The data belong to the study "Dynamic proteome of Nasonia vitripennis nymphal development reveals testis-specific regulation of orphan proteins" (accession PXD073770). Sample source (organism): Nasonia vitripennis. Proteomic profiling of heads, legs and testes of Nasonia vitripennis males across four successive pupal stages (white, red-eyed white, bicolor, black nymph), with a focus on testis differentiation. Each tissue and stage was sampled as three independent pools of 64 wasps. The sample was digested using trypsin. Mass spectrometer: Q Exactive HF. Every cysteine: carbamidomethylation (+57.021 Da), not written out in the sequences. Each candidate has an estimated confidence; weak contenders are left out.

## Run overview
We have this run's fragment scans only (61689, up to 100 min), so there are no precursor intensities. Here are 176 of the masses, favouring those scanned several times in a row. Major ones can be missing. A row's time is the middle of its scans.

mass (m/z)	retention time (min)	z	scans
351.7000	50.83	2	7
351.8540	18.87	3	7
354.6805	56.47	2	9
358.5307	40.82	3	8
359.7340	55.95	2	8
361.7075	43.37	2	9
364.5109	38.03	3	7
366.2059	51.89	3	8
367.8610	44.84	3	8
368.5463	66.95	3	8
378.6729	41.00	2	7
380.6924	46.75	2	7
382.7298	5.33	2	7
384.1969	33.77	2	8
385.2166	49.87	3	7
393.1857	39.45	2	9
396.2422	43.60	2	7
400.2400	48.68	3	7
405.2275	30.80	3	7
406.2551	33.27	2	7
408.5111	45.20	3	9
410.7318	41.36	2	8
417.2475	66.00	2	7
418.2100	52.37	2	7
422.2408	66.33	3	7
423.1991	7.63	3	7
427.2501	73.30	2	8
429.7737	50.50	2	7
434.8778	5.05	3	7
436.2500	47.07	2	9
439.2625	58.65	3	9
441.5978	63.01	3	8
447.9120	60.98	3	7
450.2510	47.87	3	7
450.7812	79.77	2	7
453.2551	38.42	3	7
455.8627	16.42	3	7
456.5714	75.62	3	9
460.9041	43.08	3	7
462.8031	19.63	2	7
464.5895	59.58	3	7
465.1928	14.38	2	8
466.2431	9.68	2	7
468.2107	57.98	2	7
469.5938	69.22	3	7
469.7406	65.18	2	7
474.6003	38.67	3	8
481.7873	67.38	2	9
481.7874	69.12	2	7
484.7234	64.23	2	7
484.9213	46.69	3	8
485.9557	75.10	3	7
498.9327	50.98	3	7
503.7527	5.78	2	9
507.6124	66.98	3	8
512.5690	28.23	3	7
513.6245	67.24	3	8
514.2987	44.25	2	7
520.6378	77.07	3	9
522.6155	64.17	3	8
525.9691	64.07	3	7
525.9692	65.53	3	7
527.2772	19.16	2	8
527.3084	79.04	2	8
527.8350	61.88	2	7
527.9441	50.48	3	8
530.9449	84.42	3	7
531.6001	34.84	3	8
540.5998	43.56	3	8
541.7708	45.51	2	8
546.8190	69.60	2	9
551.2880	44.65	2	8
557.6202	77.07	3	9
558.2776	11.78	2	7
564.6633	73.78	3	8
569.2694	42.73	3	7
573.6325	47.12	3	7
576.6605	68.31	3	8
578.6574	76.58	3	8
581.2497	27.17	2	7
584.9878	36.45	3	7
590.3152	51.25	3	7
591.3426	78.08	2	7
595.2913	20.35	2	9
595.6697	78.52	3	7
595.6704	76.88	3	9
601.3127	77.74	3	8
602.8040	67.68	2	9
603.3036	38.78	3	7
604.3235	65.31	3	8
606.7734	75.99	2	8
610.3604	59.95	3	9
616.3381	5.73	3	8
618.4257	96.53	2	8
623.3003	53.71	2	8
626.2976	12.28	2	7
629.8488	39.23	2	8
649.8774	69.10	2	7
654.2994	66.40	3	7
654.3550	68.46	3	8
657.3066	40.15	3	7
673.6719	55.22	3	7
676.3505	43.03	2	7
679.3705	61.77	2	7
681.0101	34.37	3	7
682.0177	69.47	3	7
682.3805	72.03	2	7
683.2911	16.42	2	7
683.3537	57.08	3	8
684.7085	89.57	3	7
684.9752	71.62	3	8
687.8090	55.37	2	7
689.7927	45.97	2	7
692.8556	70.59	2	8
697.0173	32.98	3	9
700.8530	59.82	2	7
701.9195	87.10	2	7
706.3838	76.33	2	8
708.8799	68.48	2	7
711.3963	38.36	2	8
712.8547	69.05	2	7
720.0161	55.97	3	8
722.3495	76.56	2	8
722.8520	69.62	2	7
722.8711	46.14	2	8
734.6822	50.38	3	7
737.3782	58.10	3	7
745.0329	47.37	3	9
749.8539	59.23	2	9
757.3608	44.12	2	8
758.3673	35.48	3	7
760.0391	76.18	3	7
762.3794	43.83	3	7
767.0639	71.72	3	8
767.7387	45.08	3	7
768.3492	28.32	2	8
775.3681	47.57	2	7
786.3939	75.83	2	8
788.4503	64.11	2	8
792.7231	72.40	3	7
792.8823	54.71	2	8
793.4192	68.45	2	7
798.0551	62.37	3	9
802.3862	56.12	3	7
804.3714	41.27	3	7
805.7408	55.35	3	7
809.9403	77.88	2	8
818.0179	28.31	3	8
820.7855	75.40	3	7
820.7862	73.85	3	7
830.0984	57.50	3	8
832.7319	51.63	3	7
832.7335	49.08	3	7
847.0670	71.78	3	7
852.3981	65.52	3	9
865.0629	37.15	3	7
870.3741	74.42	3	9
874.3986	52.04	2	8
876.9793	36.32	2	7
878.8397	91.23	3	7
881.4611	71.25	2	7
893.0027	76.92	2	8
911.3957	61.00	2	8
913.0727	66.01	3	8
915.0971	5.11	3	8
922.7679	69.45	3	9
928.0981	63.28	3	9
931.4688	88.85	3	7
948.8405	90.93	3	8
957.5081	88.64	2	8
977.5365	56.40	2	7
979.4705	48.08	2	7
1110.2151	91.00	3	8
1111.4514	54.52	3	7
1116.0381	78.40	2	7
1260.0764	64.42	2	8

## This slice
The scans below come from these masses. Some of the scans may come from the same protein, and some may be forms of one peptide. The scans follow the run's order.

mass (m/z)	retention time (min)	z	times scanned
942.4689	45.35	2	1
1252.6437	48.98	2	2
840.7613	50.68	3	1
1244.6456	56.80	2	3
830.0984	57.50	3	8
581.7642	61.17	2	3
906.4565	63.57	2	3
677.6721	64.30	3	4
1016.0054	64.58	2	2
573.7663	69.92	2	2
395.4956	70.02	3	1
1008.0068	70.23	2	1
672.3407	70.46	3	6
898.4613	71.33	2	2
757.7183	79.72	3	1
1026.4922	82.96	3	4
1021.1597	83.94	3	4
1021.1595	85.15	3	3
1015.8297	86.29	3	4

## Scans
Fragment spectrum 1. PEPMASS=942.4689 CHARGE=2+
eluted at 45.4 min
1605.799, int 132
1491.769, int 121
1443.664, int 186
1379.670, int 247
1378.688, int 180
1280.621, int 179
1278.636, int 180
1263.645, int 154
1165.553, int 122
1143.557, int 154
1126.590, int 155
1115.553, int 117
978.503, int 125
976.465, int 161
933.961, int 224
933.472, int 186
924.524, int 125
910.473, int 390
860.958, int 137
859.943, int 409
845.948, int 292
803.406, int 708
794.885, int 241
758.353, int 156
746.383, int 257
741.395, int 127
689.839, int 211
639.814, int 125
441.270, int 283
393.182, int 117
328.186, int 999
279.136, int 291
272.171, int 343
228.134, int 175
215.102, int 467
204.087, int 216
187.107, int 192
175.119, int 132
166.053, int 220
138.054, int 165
What each peak is: b3 328.186, b13 2+ 803.406, b2 215.102, b14 2+ 859.943, prec-CH4SO 2+ 910.473, y2 279.136, b4 441.270, b12 2+ 746.383, y11-CH4SO 1379.670, b13-NH3 2+ 794.885, prec-NH3 2+ 933.961, y1 166.053, b11 2+ 689.839, a2 187.107, y11 1443.664, prec-H2O 2+ 933.472, b11 1378.688, y10 1280.621, int. LN 228.134, y6 758.353, b9 1126.590, y9 1143.557, b10 1263.645, b13 1605.799, b6 741.395, b12 1491.769, y3 393.182
Candidate peptides:
  DVLIYHKQEHDLNIM[Oxidation] (very high)
From: Uncharacterized protein (100118565, A0A7M6UW47)

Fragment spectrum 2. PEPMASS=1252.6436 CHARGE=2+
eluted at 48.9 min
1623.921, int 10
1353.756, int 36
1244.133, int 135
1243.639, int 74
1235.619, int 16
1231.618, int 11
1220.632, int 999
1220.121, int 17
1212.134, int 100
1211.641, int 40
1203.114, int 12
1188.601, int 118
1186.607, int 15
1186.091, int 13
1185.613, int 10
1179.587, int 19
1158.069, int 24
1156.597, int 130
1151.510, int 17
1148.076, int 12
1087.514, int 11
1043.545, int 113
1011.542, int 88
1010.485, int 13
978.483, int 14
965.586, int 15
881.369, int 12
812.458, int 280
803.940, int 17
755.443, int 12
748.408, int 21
What each peak is: prec-CH4SO 2+ 1220.632, y14 2+ 812.458, prec-NH3 2+ 1244.133, y18 2+ 1043.545, y18-CH4SO 2+ 1011.542, prec-H2O 2+ 1243.639, y12 1353.756, b21 2+ 1179.587, y14-NH3 2+ 803.940, b10 1151.510, y8 965.586, b18 2+ 1010.485, b8 881.369, y21 2+ 1203.114, y6 755.443, b10-CH4SO 1087.514, y14 1623.921
Candidate peptides:
  VFGDSLM[Oxidation]DNRPAGYPLNRPIQK (high)
From: Uncharacterized protein (100118565, A0A7M6UW47)

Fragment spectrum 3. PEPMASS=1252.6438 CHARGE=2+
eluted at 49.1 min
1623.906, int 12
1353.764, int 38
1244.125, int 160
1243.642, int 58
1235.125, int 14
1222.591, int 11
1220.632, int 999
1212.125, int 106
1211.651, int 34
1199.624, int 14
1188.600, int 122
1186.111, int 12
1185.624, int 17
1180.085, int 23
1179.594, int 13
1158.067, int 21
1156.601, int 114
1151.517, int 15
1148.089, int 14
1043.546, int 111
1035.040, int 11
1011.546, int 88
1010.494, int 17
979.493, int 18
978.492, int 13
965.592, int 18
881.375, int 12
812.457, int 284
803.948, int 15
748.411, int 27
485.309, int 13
The same precursor as scan 2 and at about the same time. Shared peaks include scan 2's b10, b18 2+, b21 2+, y8, y12, y14, y14 2+ and y18 2+.
What each peak is: y14 2+ 812.457, prec-NH3 2+ 1244.125, y18 2+ 1043.546, y18-CH4SO 2+ 1011.546, prec-H2O 2+ 1243.642, y12 1353.764, y8 965.592, b18 2+ 1010.494, y14-NH3 2+ 803.948, b10 1151.517, b21 2+ 1179.594, y4 485.309, y14 1623.906, b8 881.375, y18-NH3 2+ 1035.040
Candidate peptides:
  VFGDSLM[Oxidation]DNRPAGYPLNRPIQK (high)
From: Uncharacterized protein (100118565, A0A7M6UW47)

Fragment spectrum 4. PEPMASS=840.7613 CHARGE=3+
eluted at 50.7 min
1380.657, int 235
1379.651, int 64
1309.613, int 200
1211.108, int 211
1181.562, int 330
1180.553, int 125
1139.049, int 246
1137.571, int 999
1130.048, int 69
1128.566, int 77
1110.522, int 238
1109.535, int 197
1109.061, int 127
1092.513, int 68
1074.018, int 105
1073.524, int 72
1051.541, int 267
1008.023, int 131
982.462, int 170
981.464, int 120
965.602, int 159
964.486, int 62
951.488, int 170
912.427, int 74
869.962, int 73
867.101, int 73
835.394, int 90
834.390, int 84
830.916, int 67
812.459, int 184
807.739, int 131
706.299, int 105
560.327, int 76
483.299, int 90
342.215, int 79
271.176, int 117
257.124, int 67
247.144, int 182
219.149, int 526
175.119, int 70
What each peak is: y20 2+ 1137.571, a2 219.149, y18 2+ 1051.541, y21 2+ 1211.108, y14 2+ 812.459, b2 247.144, y16 2+ 951.488, y8 965.602, y21 3+ 807.739, y17 2+ 1008.023, y19 2+ 1109.061, y8 2+ 483.299, y20-H2O 2+ 1128.566, y15 2+ 869.962
Candidate peptides:
  VFGDSLM[Dioxidation]DNRPAGYPLNRPIQK (low)
From: Uncharacterized protein (100118565, A0A7M6UW47), if the peptide is right

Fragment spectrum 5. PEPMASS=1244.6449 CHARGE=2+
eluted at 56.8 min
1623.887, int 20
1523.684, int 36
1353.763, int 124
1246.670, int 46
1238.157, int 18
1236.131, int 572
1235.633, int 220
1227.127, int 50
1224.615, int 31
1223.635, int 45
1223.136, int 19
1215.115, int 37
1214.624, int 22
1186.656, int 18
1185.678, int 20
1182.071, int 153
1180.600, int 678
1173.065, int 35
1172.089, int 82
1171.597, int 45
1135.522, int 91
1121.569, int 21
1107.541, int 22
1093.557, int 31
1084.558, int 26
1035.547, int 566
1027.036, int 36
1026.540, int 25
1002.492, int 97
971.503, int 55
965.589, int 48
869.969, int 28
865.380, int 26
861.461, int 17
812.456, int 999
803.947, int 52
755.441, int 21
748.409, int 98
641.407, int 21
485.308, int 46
Compared with scan 2, the neutral mass is about 16.00 Da lighter. The peaks in common include scan 2's y6, y8, y12, y14 and y14 2+. Moved by the same mass, divided by the ion's charge: that scan's b8 to 865.380, b10 to 1135.522, b18 2+ to 1002.492, b21 2+ to 1171.597, y18 2+ to 1035.547.
What each peak is: y14 2+ 812.456, prec-NH3 2+ 1236.131, y18 2+ 1035.547, prec-H2O 2+ 1235.633, y12 1353.763, b18 2+ 1002.492, b10 1135.522, b21 2+ isotope 1172.089, y14-NH3 2+ 803.947, y8 965.589, y4 485.308, b21 2+ 1171.597, b14 1523.684, y18-NH3 2+ 1027.036, y15 2+ 869.969, y19-NH3 2+ 1084.558, b8 865.380, y18-H2O 2+ 1026.540, b20 2+ 1107.541, y20 2+ 1121.569, y6 755.441, y5 641.407, y10 1185.678, y14 1623.887, y15-NH3 2+ 861.461
Candidate peptides:
  VFGDSLMDNRPAGYPLNRPIQK (very high)
From: Uncharacterized protein (100118565, A0A7M6UW47)

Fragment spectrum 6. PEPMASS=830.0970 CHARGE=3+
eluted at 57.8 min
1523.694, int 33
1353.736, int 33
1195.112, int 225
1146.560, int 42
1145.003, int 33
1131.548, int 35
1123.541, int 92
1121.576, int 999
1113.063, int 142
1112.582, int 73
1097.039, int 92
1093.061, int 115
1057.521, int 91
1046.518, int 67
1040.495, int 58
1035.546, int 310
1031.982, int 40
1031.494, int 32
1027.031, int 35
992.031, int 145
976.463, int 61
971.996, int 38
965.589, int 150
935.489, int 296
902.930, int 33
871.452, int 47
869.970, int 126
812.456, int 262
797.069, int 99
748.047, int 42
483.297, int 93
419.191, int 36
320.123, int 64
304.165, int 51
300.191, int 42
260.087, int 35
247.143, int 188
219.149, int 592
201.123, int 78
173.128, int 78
Same neutral mass as scan 5, in a different charge state. Shared peaks include scan 5's b14, y8, y14 2+, y15 2+, y18 2+ and y20 2+.
What each peak is: y20 2+ 1121.576, a2 219.149, y18 2+ 1035.546, y16 2+ 935.489, y14 2+ 812.456, y21 2+ 1195.112, b2 247.143, y8 965.589, y17 2+ 992.031, y20-NH3 2+ 1113.063, y15 2+ 869.970, y19 2+ 1093.061, y21 3+ 797.069, y8 2+ 483.297, int. SL-CO 173.128, int. SL 201.123, int. FGD 320.123, b3 304.165, y20 3+ 748.047, b4 419.191, int. GDS 260.087, y18-NH3 2+ 1027.031, b14 1523.694
Candidate peptides:
  VFGDSLMDNRPAGYPLNRPIQK (high)
From: Uncharacterized protein (100118565, A0A7M6UW47)

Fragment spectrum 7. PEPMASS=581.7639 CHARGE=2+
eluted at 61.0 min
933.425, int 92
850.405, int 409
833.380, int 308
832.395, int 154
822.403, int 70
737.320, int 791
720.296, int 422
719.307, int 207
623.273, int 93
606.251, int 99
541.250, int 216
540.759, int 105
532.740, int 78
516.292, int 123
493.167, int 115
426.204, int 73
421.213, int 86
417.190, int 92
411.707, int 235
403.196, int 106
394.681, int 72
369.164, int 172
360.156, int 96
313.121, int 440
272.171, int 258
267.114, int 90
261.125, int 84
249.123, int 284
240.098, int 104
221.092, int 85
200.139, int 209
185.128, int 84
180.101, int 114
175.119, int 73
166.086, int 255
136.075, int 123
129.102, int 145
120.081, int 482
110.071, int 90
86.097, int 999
What each peak is: immonium L/I 86.097, b6 737.320, immonium F 120.081, y2 313.121, b6-NH3 720.296, b7 850.405, b7-NH3 833.380, y2-CH4SO 249.123, y1 166.086, b6-H2O 719.307, b6 2+ 369.164, b7-H2O 832.395, b4-NH3 493.167, b2-H2O 240.098, b5-NH3 606.251, b6-H2O 2+ 360.156, b5 623.273, b7-NH3 2+ 417.190, immonium H 110.071, int. IM[Oxidation] 261.125, y3 426.204, a7 822.403
Candidate peptides:
  QEHDLNIM[Oxidation]F (very high)
From: Uncharacterized protein (100118565, A0A7M6UW47)

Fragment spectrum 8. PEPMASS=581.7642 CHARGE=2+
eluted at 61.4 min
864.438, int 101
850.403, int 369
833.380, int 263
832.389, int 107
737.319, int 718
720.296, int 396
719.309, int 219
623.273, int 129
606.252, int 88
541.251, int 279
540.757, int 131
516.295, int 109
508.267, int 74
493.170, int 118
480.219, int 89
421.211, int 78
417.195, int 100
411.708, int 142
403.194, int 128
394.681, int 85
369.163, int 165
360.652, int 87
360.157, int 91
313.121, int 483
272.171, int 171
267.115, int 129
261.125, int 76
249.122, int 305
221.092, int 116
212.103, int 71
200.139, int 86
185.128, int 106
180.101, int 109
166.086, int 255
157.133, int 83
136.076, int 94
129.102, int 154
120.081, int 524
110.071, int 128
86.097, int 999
Same precursor as scan 7 and at about the same time. The peaks in common include that scan's b5, b6, b6 2+, b7, y1 and y2.
What each peak is: immonium L/I 86.097, b6 737.319, immonium F 120.081, y2 313.121, b6-NH3 720.296, b7 850.403, y2-CH4SO 249.122, b7-NH3 833.380, y1 166.086, b6-H2O 719.309, b6 2+ 369.163, b5 623.273, immonium H 110.071, b4-NH3 493.170, b7-H2O 832.389, b7-NH3 2+ 417.195, b6-H2O 2+ 360.157, int. HDLN 480.219, b5-NH3 606.252, b6-NH3 2+ 360.652, int. IM[Oxidation] 261.125
Candidate peptides:
  QEHDLNIM[Oxidation]F (very high)
From: Uncharacterized protein (100118565, A0A7M6UW47)

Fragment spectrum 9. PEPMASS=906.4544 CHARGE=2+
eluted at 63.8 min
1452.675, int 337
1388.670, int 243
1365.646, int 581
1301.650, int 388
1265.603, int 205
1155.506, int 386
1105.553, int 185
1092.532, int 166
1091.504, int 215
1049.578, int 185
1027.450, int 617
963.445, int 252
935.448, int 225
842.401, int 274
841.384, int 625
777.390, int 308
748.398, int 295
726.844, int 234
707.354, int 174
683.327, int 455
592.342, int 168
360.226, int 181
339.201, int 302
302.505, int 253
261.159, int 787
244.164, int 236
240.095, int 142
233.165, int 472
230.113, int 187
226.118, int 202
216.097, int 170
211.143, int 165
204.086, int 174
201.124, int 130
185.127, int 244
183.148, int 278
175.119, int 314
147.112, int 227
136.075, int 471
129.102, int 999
What each peak is: b2 261.159, y7 841.384, y9 1027.450, y12 1365.646, a2 233.165, immonium Y 136.075, y12 2+ 683.327, y12-CH4SO 1301.650, y10 1155.506, y13 1452.675, y1 175.119, y7-CH4SO 777.390, int. PIQ 339.201, int. PI-CO 183.148, y9-CH4SO 963.445, y13-CH4SO 1388.670, y13 2+ 726.844, y10-CH4SO 1091.504, b3 360.226, int. PI 211.143
Candidate peptides:
  IFVSPIQGEPM[Oxidation]AYTSR (high)
From: Uncharacterized protein (100118565, A0A7M6UW47)

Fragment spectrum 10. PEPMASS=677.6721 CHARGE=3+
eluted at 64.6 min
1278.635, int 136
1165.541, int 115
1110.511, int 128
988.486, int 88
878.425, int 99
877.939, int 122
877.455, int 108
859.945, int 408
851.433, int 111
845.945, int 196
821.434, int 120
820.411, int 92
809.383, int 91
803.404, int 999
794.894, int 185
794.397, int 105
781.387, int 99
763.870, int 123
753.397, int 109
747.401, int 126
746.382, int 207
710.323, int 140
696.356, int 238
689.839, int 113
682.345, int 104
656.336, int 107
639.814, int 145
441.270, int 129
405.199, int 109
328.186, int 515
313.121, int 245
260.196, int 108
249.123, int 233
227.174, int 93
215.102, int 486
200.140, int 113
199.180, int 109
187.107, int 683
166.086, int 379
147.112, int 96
Against scan 1, this peptide measures about 147.07 Da heavier. Shared peaks include that scan's b2, b3, b4, b11 2+, b12 2+, b13 2+ and b14 2+. Moved by the same mass: scan 1's y1 to 313.121 (y2 here).
What each peak is: b13 2+ 803.404, a2 187.107, b3 328.186, b2 215.102, b14 2+ 859.945, y1 166.086, y2 313.121, y2-CH4SO 249.123, b12 2+ 746.382, b13-NH3 2+ 794.894, b4 441.270, b11 2+ 689.839, b14-NH3 2+ 851.433, int. LI-CO 199.180, prec-CH4SO 3+ 656.336, b13-H2O 2+ 794.397, int. LI 227.174
Candidate peptides:
  DVLIYHKQEHDLNIM[Oxidation]F (very high)
From: Uncharacterized protein (100118565, A0A7M6UW47)
Apparently also in the isolation window: ETGREHVICEFLDADLK (3+), giving y1 147.112, y2 260.196, b6 710.323, b7 809.383, y7 821.434, y9 1110.511

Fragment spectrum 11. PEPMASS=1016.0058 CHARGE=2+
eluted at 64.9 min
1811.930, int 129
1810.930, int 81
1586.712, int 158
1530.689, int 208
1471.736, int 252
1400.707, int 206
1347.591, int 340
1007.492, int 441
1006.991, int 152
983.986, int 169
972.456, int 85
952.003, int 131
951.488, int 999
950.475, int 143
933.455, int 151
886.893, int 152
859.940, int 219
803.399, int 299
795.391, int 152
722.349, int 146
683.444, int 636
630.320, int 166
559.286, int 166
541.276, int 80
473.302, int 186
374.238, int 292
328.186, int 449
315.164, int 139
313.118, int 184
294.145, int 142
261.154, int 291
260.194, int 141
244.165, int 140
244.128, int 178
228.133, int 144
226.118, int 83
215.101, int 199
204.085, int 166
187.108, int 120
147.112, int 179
Same neutral mass as scan 10, at another charge and at about the same time. Recurring here: scan 10's b2, b3, b13 2+, b14 2+ and y2.
What each peak is: b3 328.186, prec-NH3 2+ 1007.492, b13 2+ 803.399, b14 2+ 859.940, b2 215.101, y2 313.118, prec-H2O 2+ 1006.991, b15 2+ 933.455, a2 187.108
Candidate peptides:
  DVLIYHKQEHDLNIM[Oxidation]F (high)
From: Uncharacterized protein (100118565, A0A7M6UW47)

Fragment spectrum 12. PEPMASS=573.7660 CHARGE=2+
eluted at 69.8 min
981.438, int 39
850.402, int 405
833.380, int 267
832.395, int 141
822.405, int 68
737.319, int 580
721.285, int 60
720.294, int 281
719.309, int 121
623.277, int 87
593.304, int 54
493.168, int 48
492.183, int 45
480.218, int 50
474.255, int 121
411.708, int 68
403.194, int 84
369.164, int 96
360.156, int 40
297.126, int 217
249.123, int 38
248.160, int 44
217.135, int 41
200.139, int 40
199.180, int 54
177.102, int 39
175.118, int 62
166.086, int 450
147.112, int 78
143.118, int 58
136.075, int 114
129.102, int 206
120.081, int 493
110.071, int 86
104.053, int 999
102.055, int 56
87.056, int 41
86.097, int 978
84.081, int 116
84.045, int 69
Compared with scan 7, this peptide measures about 16.00 Da lighter. Shared peaks include scan 7's b5, b6, b6 2+, b7 and y1. Shifted by that mass: that scan's y2 to 297.126.
What each peak is: immonium M 104.053, immonium L/I 86.097, b6 737.319, immonium F 120.081, y1 166.086, b7 850.402, b6-NH3 720.294, b7-NH3 833.380, y2 297.126, b7-H2O 832.395, b6-H2O 719.309, b6 2+ 369.164, b5 623.277, immonium H 110.071, immonium E-H2O 84.045, a7 822.405, immonium E 102.055, int. HDLN 480.218, b4-NH3 493.168, b4-H2O 492.183, immonium N 87.056, b6-H2O 2+ 360.156, b8 981.438
Candidate peptides:
  QEHDLNIMF (very high)
From: Uncharacterized protein (100118565, A0A7M6UW47)

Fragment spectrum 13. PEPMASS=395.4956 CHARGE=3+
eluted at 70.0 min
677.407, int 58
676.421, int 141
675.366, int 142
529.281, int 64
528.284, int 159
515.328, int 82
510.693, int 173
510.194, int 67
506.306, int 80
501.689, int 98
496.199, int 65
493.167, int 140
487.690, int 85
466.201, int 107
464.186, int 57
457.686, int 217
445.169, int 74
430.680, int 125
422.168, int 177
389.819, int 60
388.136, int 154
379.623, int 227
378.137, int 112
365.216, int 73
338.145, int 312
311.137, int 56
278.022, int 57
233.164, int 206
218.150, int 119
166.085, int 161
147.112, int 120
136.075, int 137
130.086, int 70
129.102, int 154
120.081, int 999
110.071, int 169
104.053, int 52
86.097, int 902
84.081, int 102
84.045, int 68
What each peak is: -
Candidate peptides: no confident match

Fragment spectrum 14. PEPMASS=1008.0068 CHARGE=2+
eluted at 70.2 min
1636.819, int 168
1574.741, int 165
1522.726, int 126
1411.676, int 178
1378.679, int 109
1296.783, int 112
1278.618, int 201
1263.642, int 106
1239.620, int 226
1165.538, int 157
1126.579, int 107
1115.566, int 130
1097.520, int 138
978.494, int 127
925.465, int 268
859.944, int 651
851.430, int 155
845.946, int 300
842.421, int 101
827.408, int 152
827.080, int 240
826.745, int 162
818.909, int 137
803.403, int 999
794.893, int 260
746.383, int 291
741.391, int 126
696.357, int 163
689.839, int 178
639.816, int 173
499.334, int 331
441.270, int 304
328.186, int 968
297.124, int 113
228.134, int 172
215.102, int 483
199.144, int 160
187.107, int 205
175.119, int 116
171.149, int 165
Relative to scan 10, the neutral mass is about 16.00 Da lighter. The peaks in common include scan 10's b2, b3, b4, b11 2+, b12 2+, b13 2+ and b14 2+. Moved by the same mass: scan 10's y2 to 297.124.
What each peak is: b13 2+ 803.403, b3 328.186, b14 2+ 859.944, b2 215.102, b4 441.270, b12 2+ 746.383, b15 2+ 925.465, b13-NH3 2+ 794.893, a2 187.107, b11 2+ 689.839, y11 1411.676, int. LN 228.134, y12 1574.741, b14-NH3 2+ 851.430, b6 741.391, y2 297.124, b11 1378.679, b9 1126.579, b10 1263.642
Candidate peptides:
  DVLIYHKQEHDLNIMF (very high)
From: Uncharacterized protein (100118565, A0A7M6UW47)

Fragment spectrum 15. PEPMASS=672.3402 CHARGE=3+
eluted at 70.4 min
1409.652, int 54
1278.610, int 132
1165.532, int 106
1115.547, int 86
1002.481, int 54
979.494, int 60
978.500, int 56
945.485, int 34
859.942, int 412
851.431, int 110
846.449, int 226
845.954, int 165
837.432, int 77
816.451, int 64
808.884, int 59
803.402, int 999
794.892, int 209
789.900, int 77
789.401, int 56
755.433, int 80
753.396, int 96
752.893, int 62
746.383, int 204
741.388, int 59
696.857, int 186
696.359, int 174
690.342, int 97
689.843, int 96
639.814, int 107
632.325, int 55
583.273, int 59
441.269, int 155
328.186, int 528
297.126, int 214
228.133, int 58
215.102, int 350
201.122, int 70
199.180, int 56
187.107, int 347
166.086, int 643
Same neutral mass as scan 14, at another charge and at about the same time. Recurring here: that scan's b3, b4, b6, b11 2+, b12 2+, b13 2+, b14 2+ and y2.
What each peak is: b13 2+ 803.402, y1 166.086, b3 328.186, b14 2+ 859.942, b2 215.102, a2 187.107, y2 297.126, b13-NH3 2+ 794.892, b12 2+ 746.383, b4 441.269, b14-NH3 2+ 851.431, b11 2+ isotope 690.342, b11 2+ 689.843, b6 741.388, int. LN 228.133, b10 2+ 632.325
Candidate peptides:
  DVLIYHKQEHDLNIMF (very high)
From: Uncharacterized protein (100118565, A0A7M6UW47)

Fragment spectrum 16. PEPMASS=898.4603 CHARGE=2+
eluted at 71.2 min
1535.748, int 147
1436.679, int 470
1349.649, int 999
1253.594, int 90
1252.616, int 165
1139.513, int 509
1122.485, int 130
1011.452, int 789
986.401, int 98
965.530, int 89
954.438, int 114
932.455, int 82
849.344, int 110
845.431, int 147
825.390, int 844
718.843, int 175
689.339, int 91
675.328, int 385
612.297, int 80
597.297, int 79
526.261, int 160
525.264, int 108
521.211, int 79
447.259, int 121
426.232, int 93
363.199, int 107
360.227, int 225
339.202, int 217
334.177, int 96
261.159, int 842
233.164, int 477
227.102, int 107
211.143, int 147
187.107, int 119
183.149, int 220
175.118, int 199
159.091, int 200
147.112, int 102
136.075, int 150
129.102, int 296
Against scan 9, this peptide measures about 15.99 Da lighter. The peaks in common include scan 9's b2, b3 and y1. Moved by the same mass, divided by the ion's charge: that scan's y7 to 825.390, y9 to 1011.452, y10 to 1139.513, y12 to 1349.649, y12 2+ to 675.328.
What each peak is: y12 1349.649, y7 825.390, b2 261.159, y9 1011.452, y10 1139.513, a2 233.164, y13 1436.679, y12 2+ 675.328, b3 360.227, int. PI-CO 183.149, int. PIQ 339.202, y1 175.118, y13 2+ 718.843, y4 526.261, immonium Y 136.075, y14 1535.748, int. PI 211.143, y10-NH3 1122.485, b4 447.259, int. VS 187.107, y8 954.438, int. PIQGE 525.264, int. EP 227.102, y3 363.199, int. FVS 334.177, int. SPIQ 426.232, y5 597.297
Candidate peptides:
  IFVSPIQGEPMAYTSR (very high)
From: Uncharacterized protein (100118565, A0A7M6UW47)

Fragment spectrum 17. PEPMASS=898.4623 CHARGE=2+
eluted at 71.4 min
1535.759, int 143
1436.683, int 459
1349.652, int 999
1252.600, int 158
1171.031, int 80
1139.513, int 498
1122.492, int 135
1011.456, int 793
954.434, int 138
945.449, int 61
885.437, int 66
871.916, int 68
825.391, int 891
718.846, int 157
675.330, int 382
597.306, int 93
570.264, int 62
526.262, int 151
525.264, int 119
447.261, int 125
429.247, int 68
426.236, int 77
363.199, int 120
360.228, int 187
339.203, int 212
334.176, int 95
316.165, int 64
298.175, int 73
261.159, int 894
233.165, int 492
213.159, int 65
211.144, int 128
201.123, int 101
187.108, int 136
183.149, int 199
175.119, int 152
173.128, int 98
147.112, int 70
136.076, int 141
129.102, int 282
Same precursor as scan 16 and at about the same time. The peaks in common include scan 16's y8, y9, y10, y12, y12 2+, y13, y13 2+ and y14.
What each peak is: y12 1349.652, b2 261.159, y7 825.391, y9 1011.456, y10 1139.513, a2 233.165, y13 1436.683, y12 2+ 675.330, int. PIQ 339.203, int. PI-CO 183.149, b3 360.228, y11 1252.600, y13 2+ 718.846, y1 175.119, y4 526.262, y14 1535.759, immonium Y 136.076, y8 954.434, int. VS 187.108, y10-NH3 1122.492, int. PI 211.144, b4 447.261, y3 363.199, int. PIQGE 525.264, int. FVS 334.176, int. SPIQ 426.236, int. SPI 298.175, b4-H2O 429.247, int. FVS-H2O 316.165, y10 2+ 570.264
Candidate peptides:
  IFVSPIQGEPMAYTSR (very high)
From: Uncharacterized protein (100118565, A0A7M6UW47)

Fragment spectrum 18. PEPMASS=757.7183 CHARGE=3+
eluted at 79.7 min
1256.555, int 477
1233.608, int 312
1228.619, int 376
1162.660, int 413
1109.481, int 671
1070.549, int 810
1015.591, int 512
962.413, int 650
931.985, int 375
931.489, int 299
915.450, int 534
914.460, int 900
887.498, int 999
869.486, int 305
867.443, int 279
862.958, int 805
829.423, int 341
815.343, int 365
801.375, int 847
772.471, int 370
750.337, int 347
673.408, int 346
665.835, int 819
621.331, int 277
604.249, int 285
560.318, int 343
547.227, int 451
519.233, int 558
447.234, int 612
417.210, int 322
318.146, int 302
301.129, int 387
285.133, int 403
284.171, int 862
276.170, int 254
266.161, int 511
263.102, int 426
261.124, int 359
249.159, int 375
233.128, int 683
What each peak is: y7 887.498, y2 284.171, y14 2+ 862.958, b9 1109.481, b8 962.413, y3 447.234, a4 519.233, y8 1015.591, y2-H2O 266.161, b10 1256.555, b4 547.227, b2 263.102, y9 1162.660, int. FH 285.133, int. YH 301.129, y15 2+ isotope 931.985, y6 772.471, b7 815.343, b12 2+ 750.337, y5 673.408, y4 560.318, y7-H2O 869.486, y15 2+ 931.489, b5 604.249, y15 3+ 621.331, int. FK 276.170
Candidate peptides:
  FDFHGPNFFFKDVLIYHK (very high)
From: Uncharacterized protein (100118565, A0A7M6UW47)

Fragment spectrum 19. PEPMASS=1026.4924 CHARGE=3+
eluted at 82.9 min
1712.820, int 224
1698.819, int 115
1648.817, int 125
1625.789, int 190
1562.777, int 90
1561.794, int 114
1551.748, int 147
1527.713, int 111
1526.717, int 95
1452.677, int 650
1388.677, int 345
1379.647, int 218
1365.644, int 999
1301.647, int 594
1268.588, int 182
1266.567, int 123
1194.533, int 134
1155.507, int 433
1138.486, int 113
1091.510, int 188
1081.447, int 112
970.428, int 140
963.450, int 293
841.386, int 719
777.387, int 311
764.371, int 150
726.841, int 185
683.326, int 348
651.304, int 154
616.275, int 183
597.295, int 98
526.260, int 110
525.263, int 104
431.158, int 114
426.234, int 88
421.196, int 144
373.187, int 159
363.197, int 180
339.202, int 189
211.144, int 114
Compared with scan 9, the neutral mass is about 1265.56 Da heavier. Recurring here: that scan's y7, y10, y12, y12 2+, y13 and y13 2+. Moved by the same mass: that scan's b2 to 1526.717 (b13 here), b3 to 1625.789 (b14 here).
What each peak is: y12 1365.644, y7 841.386, y13 1452.677, y12-CH4SO 1301.647, y10 1155.507, y12 2+ 683.326, y13-CH4SO 1388.677, y7-CH4SO 777.387, y9-CH4SO 963.450, b15 1712.820, b12 1379.647, b14 1625.789, int. PIQ 339.202, y10-CH4SO 1091.510, y13 2+ 726.841, b6 616.275, y11 1268.588, y3 363.197, int. PFQ 373.187, y14 1551.748, y7 2+ 421.196, y8 970.428, b15-CH4SO 1648.817, b11 1266.567, y15 1698.819, int. PEGM[Oxidation] 431.158, b14-CH4SO 1561.794, int. PI 211.144, y10-NH3 1138.486, b13 isotope 1527.713, y4 526.260, int. PIQGE 525.263, y5 597.295, b13 1526.717, int. SPIQ 426.234
Candidate peptides:
  GKPEGM[Oxidation]PFQMFIFVSPIQGEPM[Oxidation]AYTSR (high)
From: Uncharacterized protein (100118565, A0A7M6UW47)

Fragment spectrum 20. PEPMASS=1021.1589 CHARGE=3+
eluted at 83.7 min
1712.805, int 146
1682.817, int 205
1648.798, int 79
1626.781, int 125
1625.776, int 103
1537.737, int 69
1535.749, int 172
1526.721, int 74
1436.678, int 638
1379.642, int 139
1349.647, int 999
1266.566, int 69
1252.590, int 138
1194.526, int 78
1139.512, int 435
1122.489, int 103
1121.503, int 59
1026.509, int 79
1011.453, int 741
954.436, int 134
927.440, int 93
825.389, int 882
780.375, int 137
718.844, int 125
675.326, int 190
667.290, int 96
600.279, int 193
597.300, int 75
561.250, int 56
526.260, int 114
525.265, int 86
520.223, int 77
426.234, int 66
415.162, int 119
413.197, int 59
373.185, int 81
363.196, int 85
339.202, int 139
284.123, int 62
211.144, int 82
Compared with scan 19, this peptide measures about 16.00 Da lighter. The peaks in common include scan 19's b11, b12, b13, b14, b15, y3, y4 and y5. Moved by the same mass, divided by the ion's charge: that scan's b6 to 600.279, y7 to 825.389, y7 2+ to 413.197, y8 to 954.436, y10 to 1139.512.
What each peak is: y12 1349.647, y7 825.389, y9 1011.453, y13 1436.678, y10 1139.512, y15 1682.817, b6 600.279, y12 2+ 675.326, y14 1535.749, b15 1712.805, int. PIQ 339.202, b12 1379.642, y11 1252.590, int. PFQM[Oxidation]FI 780.375, y8 954.436, y13 2+ 718.844, b14 isotope 1626.781, int. PEGM 415.162, y4 526.260, b14 1625.776, y10-NH3 1122.489, int. PFQM[Oxidation]F 667.290, int. PIQGE 525.265, y3 363.196, int. PI 211.144, int. PFQ 373.185, int. PFQM[Oxidation] 520.223, y5 597.300, b13 1526.721, b11 1266.566, int. SPIQ 426.234, int. PEG 284.123, y7 2+ 413.197, y10-H2O 1121.503, y10-H2O 2+ 561.250
Candidate peptides:
  GKPEGMPFQM[Oxidation]FIFVSPIQGEPMAYTSR (very high)
From: Uncharacterized protein (100118565, A0A7M6UW47)

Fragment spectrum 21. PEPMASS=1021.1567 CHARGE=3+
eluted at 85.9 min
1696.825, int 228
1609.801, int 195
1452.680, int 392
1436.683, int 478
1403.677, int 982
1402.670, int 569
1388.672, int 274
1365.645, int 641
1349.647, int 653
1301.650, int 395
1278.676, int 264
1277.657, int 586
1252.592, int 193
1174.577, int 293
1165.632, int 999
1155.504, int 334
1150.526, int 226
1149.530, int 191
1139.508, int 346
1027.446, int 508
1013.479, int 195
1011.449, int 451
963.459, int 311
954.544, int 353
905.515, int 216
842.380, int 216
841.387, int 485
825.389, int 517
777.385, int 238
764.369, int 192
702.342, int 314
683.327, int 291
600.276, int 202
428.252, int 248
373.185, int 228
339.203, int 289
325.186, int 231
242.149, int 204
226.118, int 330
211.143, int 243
Compared with scan 19, this peptide measures about 16.01 Da lighter. Recurring here: that scan's y7, y10, y12, y12 2+ and y13. Moved by the same mass: that scan's b6 to 600.276, b14 to 1609.801, b15 to 1696.825.
What each peak is: y12 1365.645, y9 1027.446, y7 841.387, y12-CH4SO 1301.650, y13 1452.680, y10 1155.504, b5-H2O 2+ 226.118, y9-CH4SO 963.459, y12 2+ 683.327, int. PIQ 339.203, y13-CH4SO 1388.672, y7-CH4SO 777.385, int. PFQ 373.185, b15 1696.825, b6 600.276, b14 1609.801
Candidate peptides:
  GKPEGMPFQMFIFVSPIQGEPM[Oxidation]AYTSR (low)
From: Uncharacterized protein (100118565, A0A7M6UW47), if the peptide is right

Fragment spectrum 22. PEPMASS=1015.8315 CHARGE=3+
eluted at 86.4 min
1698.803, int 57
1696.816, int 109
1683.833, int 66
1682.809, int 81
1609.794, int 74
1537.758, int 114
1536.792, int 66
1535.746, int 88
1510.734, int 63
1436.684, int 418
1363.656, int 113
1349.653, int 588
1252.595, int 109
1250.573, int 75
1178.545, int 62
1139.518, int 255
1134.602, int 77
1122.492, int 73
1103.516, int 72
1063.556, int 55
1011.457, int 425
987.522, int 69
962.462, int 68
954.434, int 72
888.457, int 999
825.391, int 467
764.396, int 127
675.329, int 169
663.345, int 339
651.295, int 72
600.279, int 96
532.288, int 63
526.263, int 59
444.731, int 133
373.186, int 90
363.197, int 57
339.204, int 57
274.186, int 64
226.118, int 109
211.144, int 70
Compared with scan 20, this peptide measures about 15.98 Da lighter. Shared peaks include scan 20's y9, y10, y11, y12, y12 2+, y13, y14 and y15. Moved by the same mass: scan 20's b11 to 1250.573, b12 to 1363.656, b13 to 1510.734, b14 to 1609.794, b15 to 1696.816.
What each peak is: y12 1349.653, y7 825.391, y9 1011.457, y13 1436.684, y10 1139.518, y12 2+ 675.329, b12 1363.656, y11 1252.595, b5-H2O 2+ 226.118, b15 1696.816, b6 600.279, int. PFQ 373.186, y14 1535.746, y15 1682.809, b11 1250.573, b14 1609.794, y10-NH3 1122.492, b10 1103.516, y8 954.434, int. PFQMF 651.295, int. PI 211.144, b13 1510.734, y4 526.263, int. PIQ 339.204, y3 363.197
Candidate peptides:
  GKPEGMPFQMFIFVSPIQGEPMAYTSR (very high)
From: Uncharacterized protein (100118565, A0A7M6UW47)

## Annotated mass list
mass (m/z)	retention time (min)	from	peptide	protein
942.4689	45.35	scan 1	DVLIYHKQEHDLNIM[Oxidation]	Uncharacterized protein (A0A7M6UW47)
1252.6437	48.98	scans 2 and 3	VFGDSLM[Oxidation]DNRPAGYPLNRPIQK	Uncharacterized protein (A0A7M6UW47)
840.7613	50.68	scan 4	VFGDSLM[Dioxidation]DNRPAGYPLNRPIQK (only a guess)	Uncharacterized protein (A0A7M6UW47), if the peptide is right
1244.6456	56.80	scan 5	VFGDSLMDNRPAGYPLNRPIQK	Uncharacterized protein (A0A7M6UW47)
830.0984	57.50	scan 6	VFGDSLMDNRPAGYPLNRPIQK	Uncharacterized protein (A0A7M6UW47)
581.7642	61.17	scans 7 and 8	QEHDLNIM[Oxidation]F	Uncharacterized protein (A0A7M6UW47)
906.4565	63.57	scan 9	IFVSPIQGEPM[Oxidation]AYTSR	Uncharacterized protein (A0A7M6UW47)
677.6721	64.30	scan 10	DVLIYHKQEHDLNIM[Oxidation]F	Uncharacterized protein (A0A7M6UW47)
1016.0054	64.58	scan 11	DVLIYHKQEHDLNIM[Oxidation]F	Uncharacterized protein (A0A7M6UW47)
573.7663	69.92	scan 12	QEHDLNIMF	Uncharacterized protein (A0A7M6UW47)
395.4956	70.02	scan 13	unknown	-
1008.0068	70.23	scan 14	DVLIYHKQEHDLNIMF	Uncharacterized protein (A0A7M6UW47)
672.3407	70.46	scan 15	DVLIYHKQEHDLNIMF	Uncharacterized protein (A0A7M6UW47)
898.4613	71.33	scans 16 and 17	IFVSPIQGEPMAYTSR	Uncharacterized protein (A0A7M6UW47)
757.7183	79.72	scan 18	FDFHGPNFFFKDVLIYHK	Uncharacterized protein (A0A7M6UW47)
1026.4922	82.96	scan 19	GKPEGM[Oxidation]PFQMFIFVSPIQGEPM[Oxidation]AYTSR	Uncharacterized protein (A0A7M6UW47)
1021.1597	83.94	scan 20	GKPEGMPFQM[Oxidation]FIFVSPIQGEPMAYTSR	Uncharacterized protein (A0A7M6UW47)
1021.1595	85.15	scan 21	GKPEGMPFQMFIFVSPIQGEPM[Oxidation]AYTSR (uncertain)	Uncharacterized protein (A0A7M6UW47), if the peptide is right
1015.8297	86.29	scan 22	GKPEGMPFQMFIFVSPIQGEPMAYTSR	Uncharacterized protein (A0A7M6UW47)

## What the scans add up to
- Scans 1, 2, 3, 5, 6, 7, 8, 9, 10, 11, 12, 14, 15, 16, 17, 18, 19, 20 and 22: 7 peptides of Uncharacterized protein (100118565, A0A7M6UW47). These scans cover residues 608-683 of its 683 residues. Scans 4 and 21 may belong here too.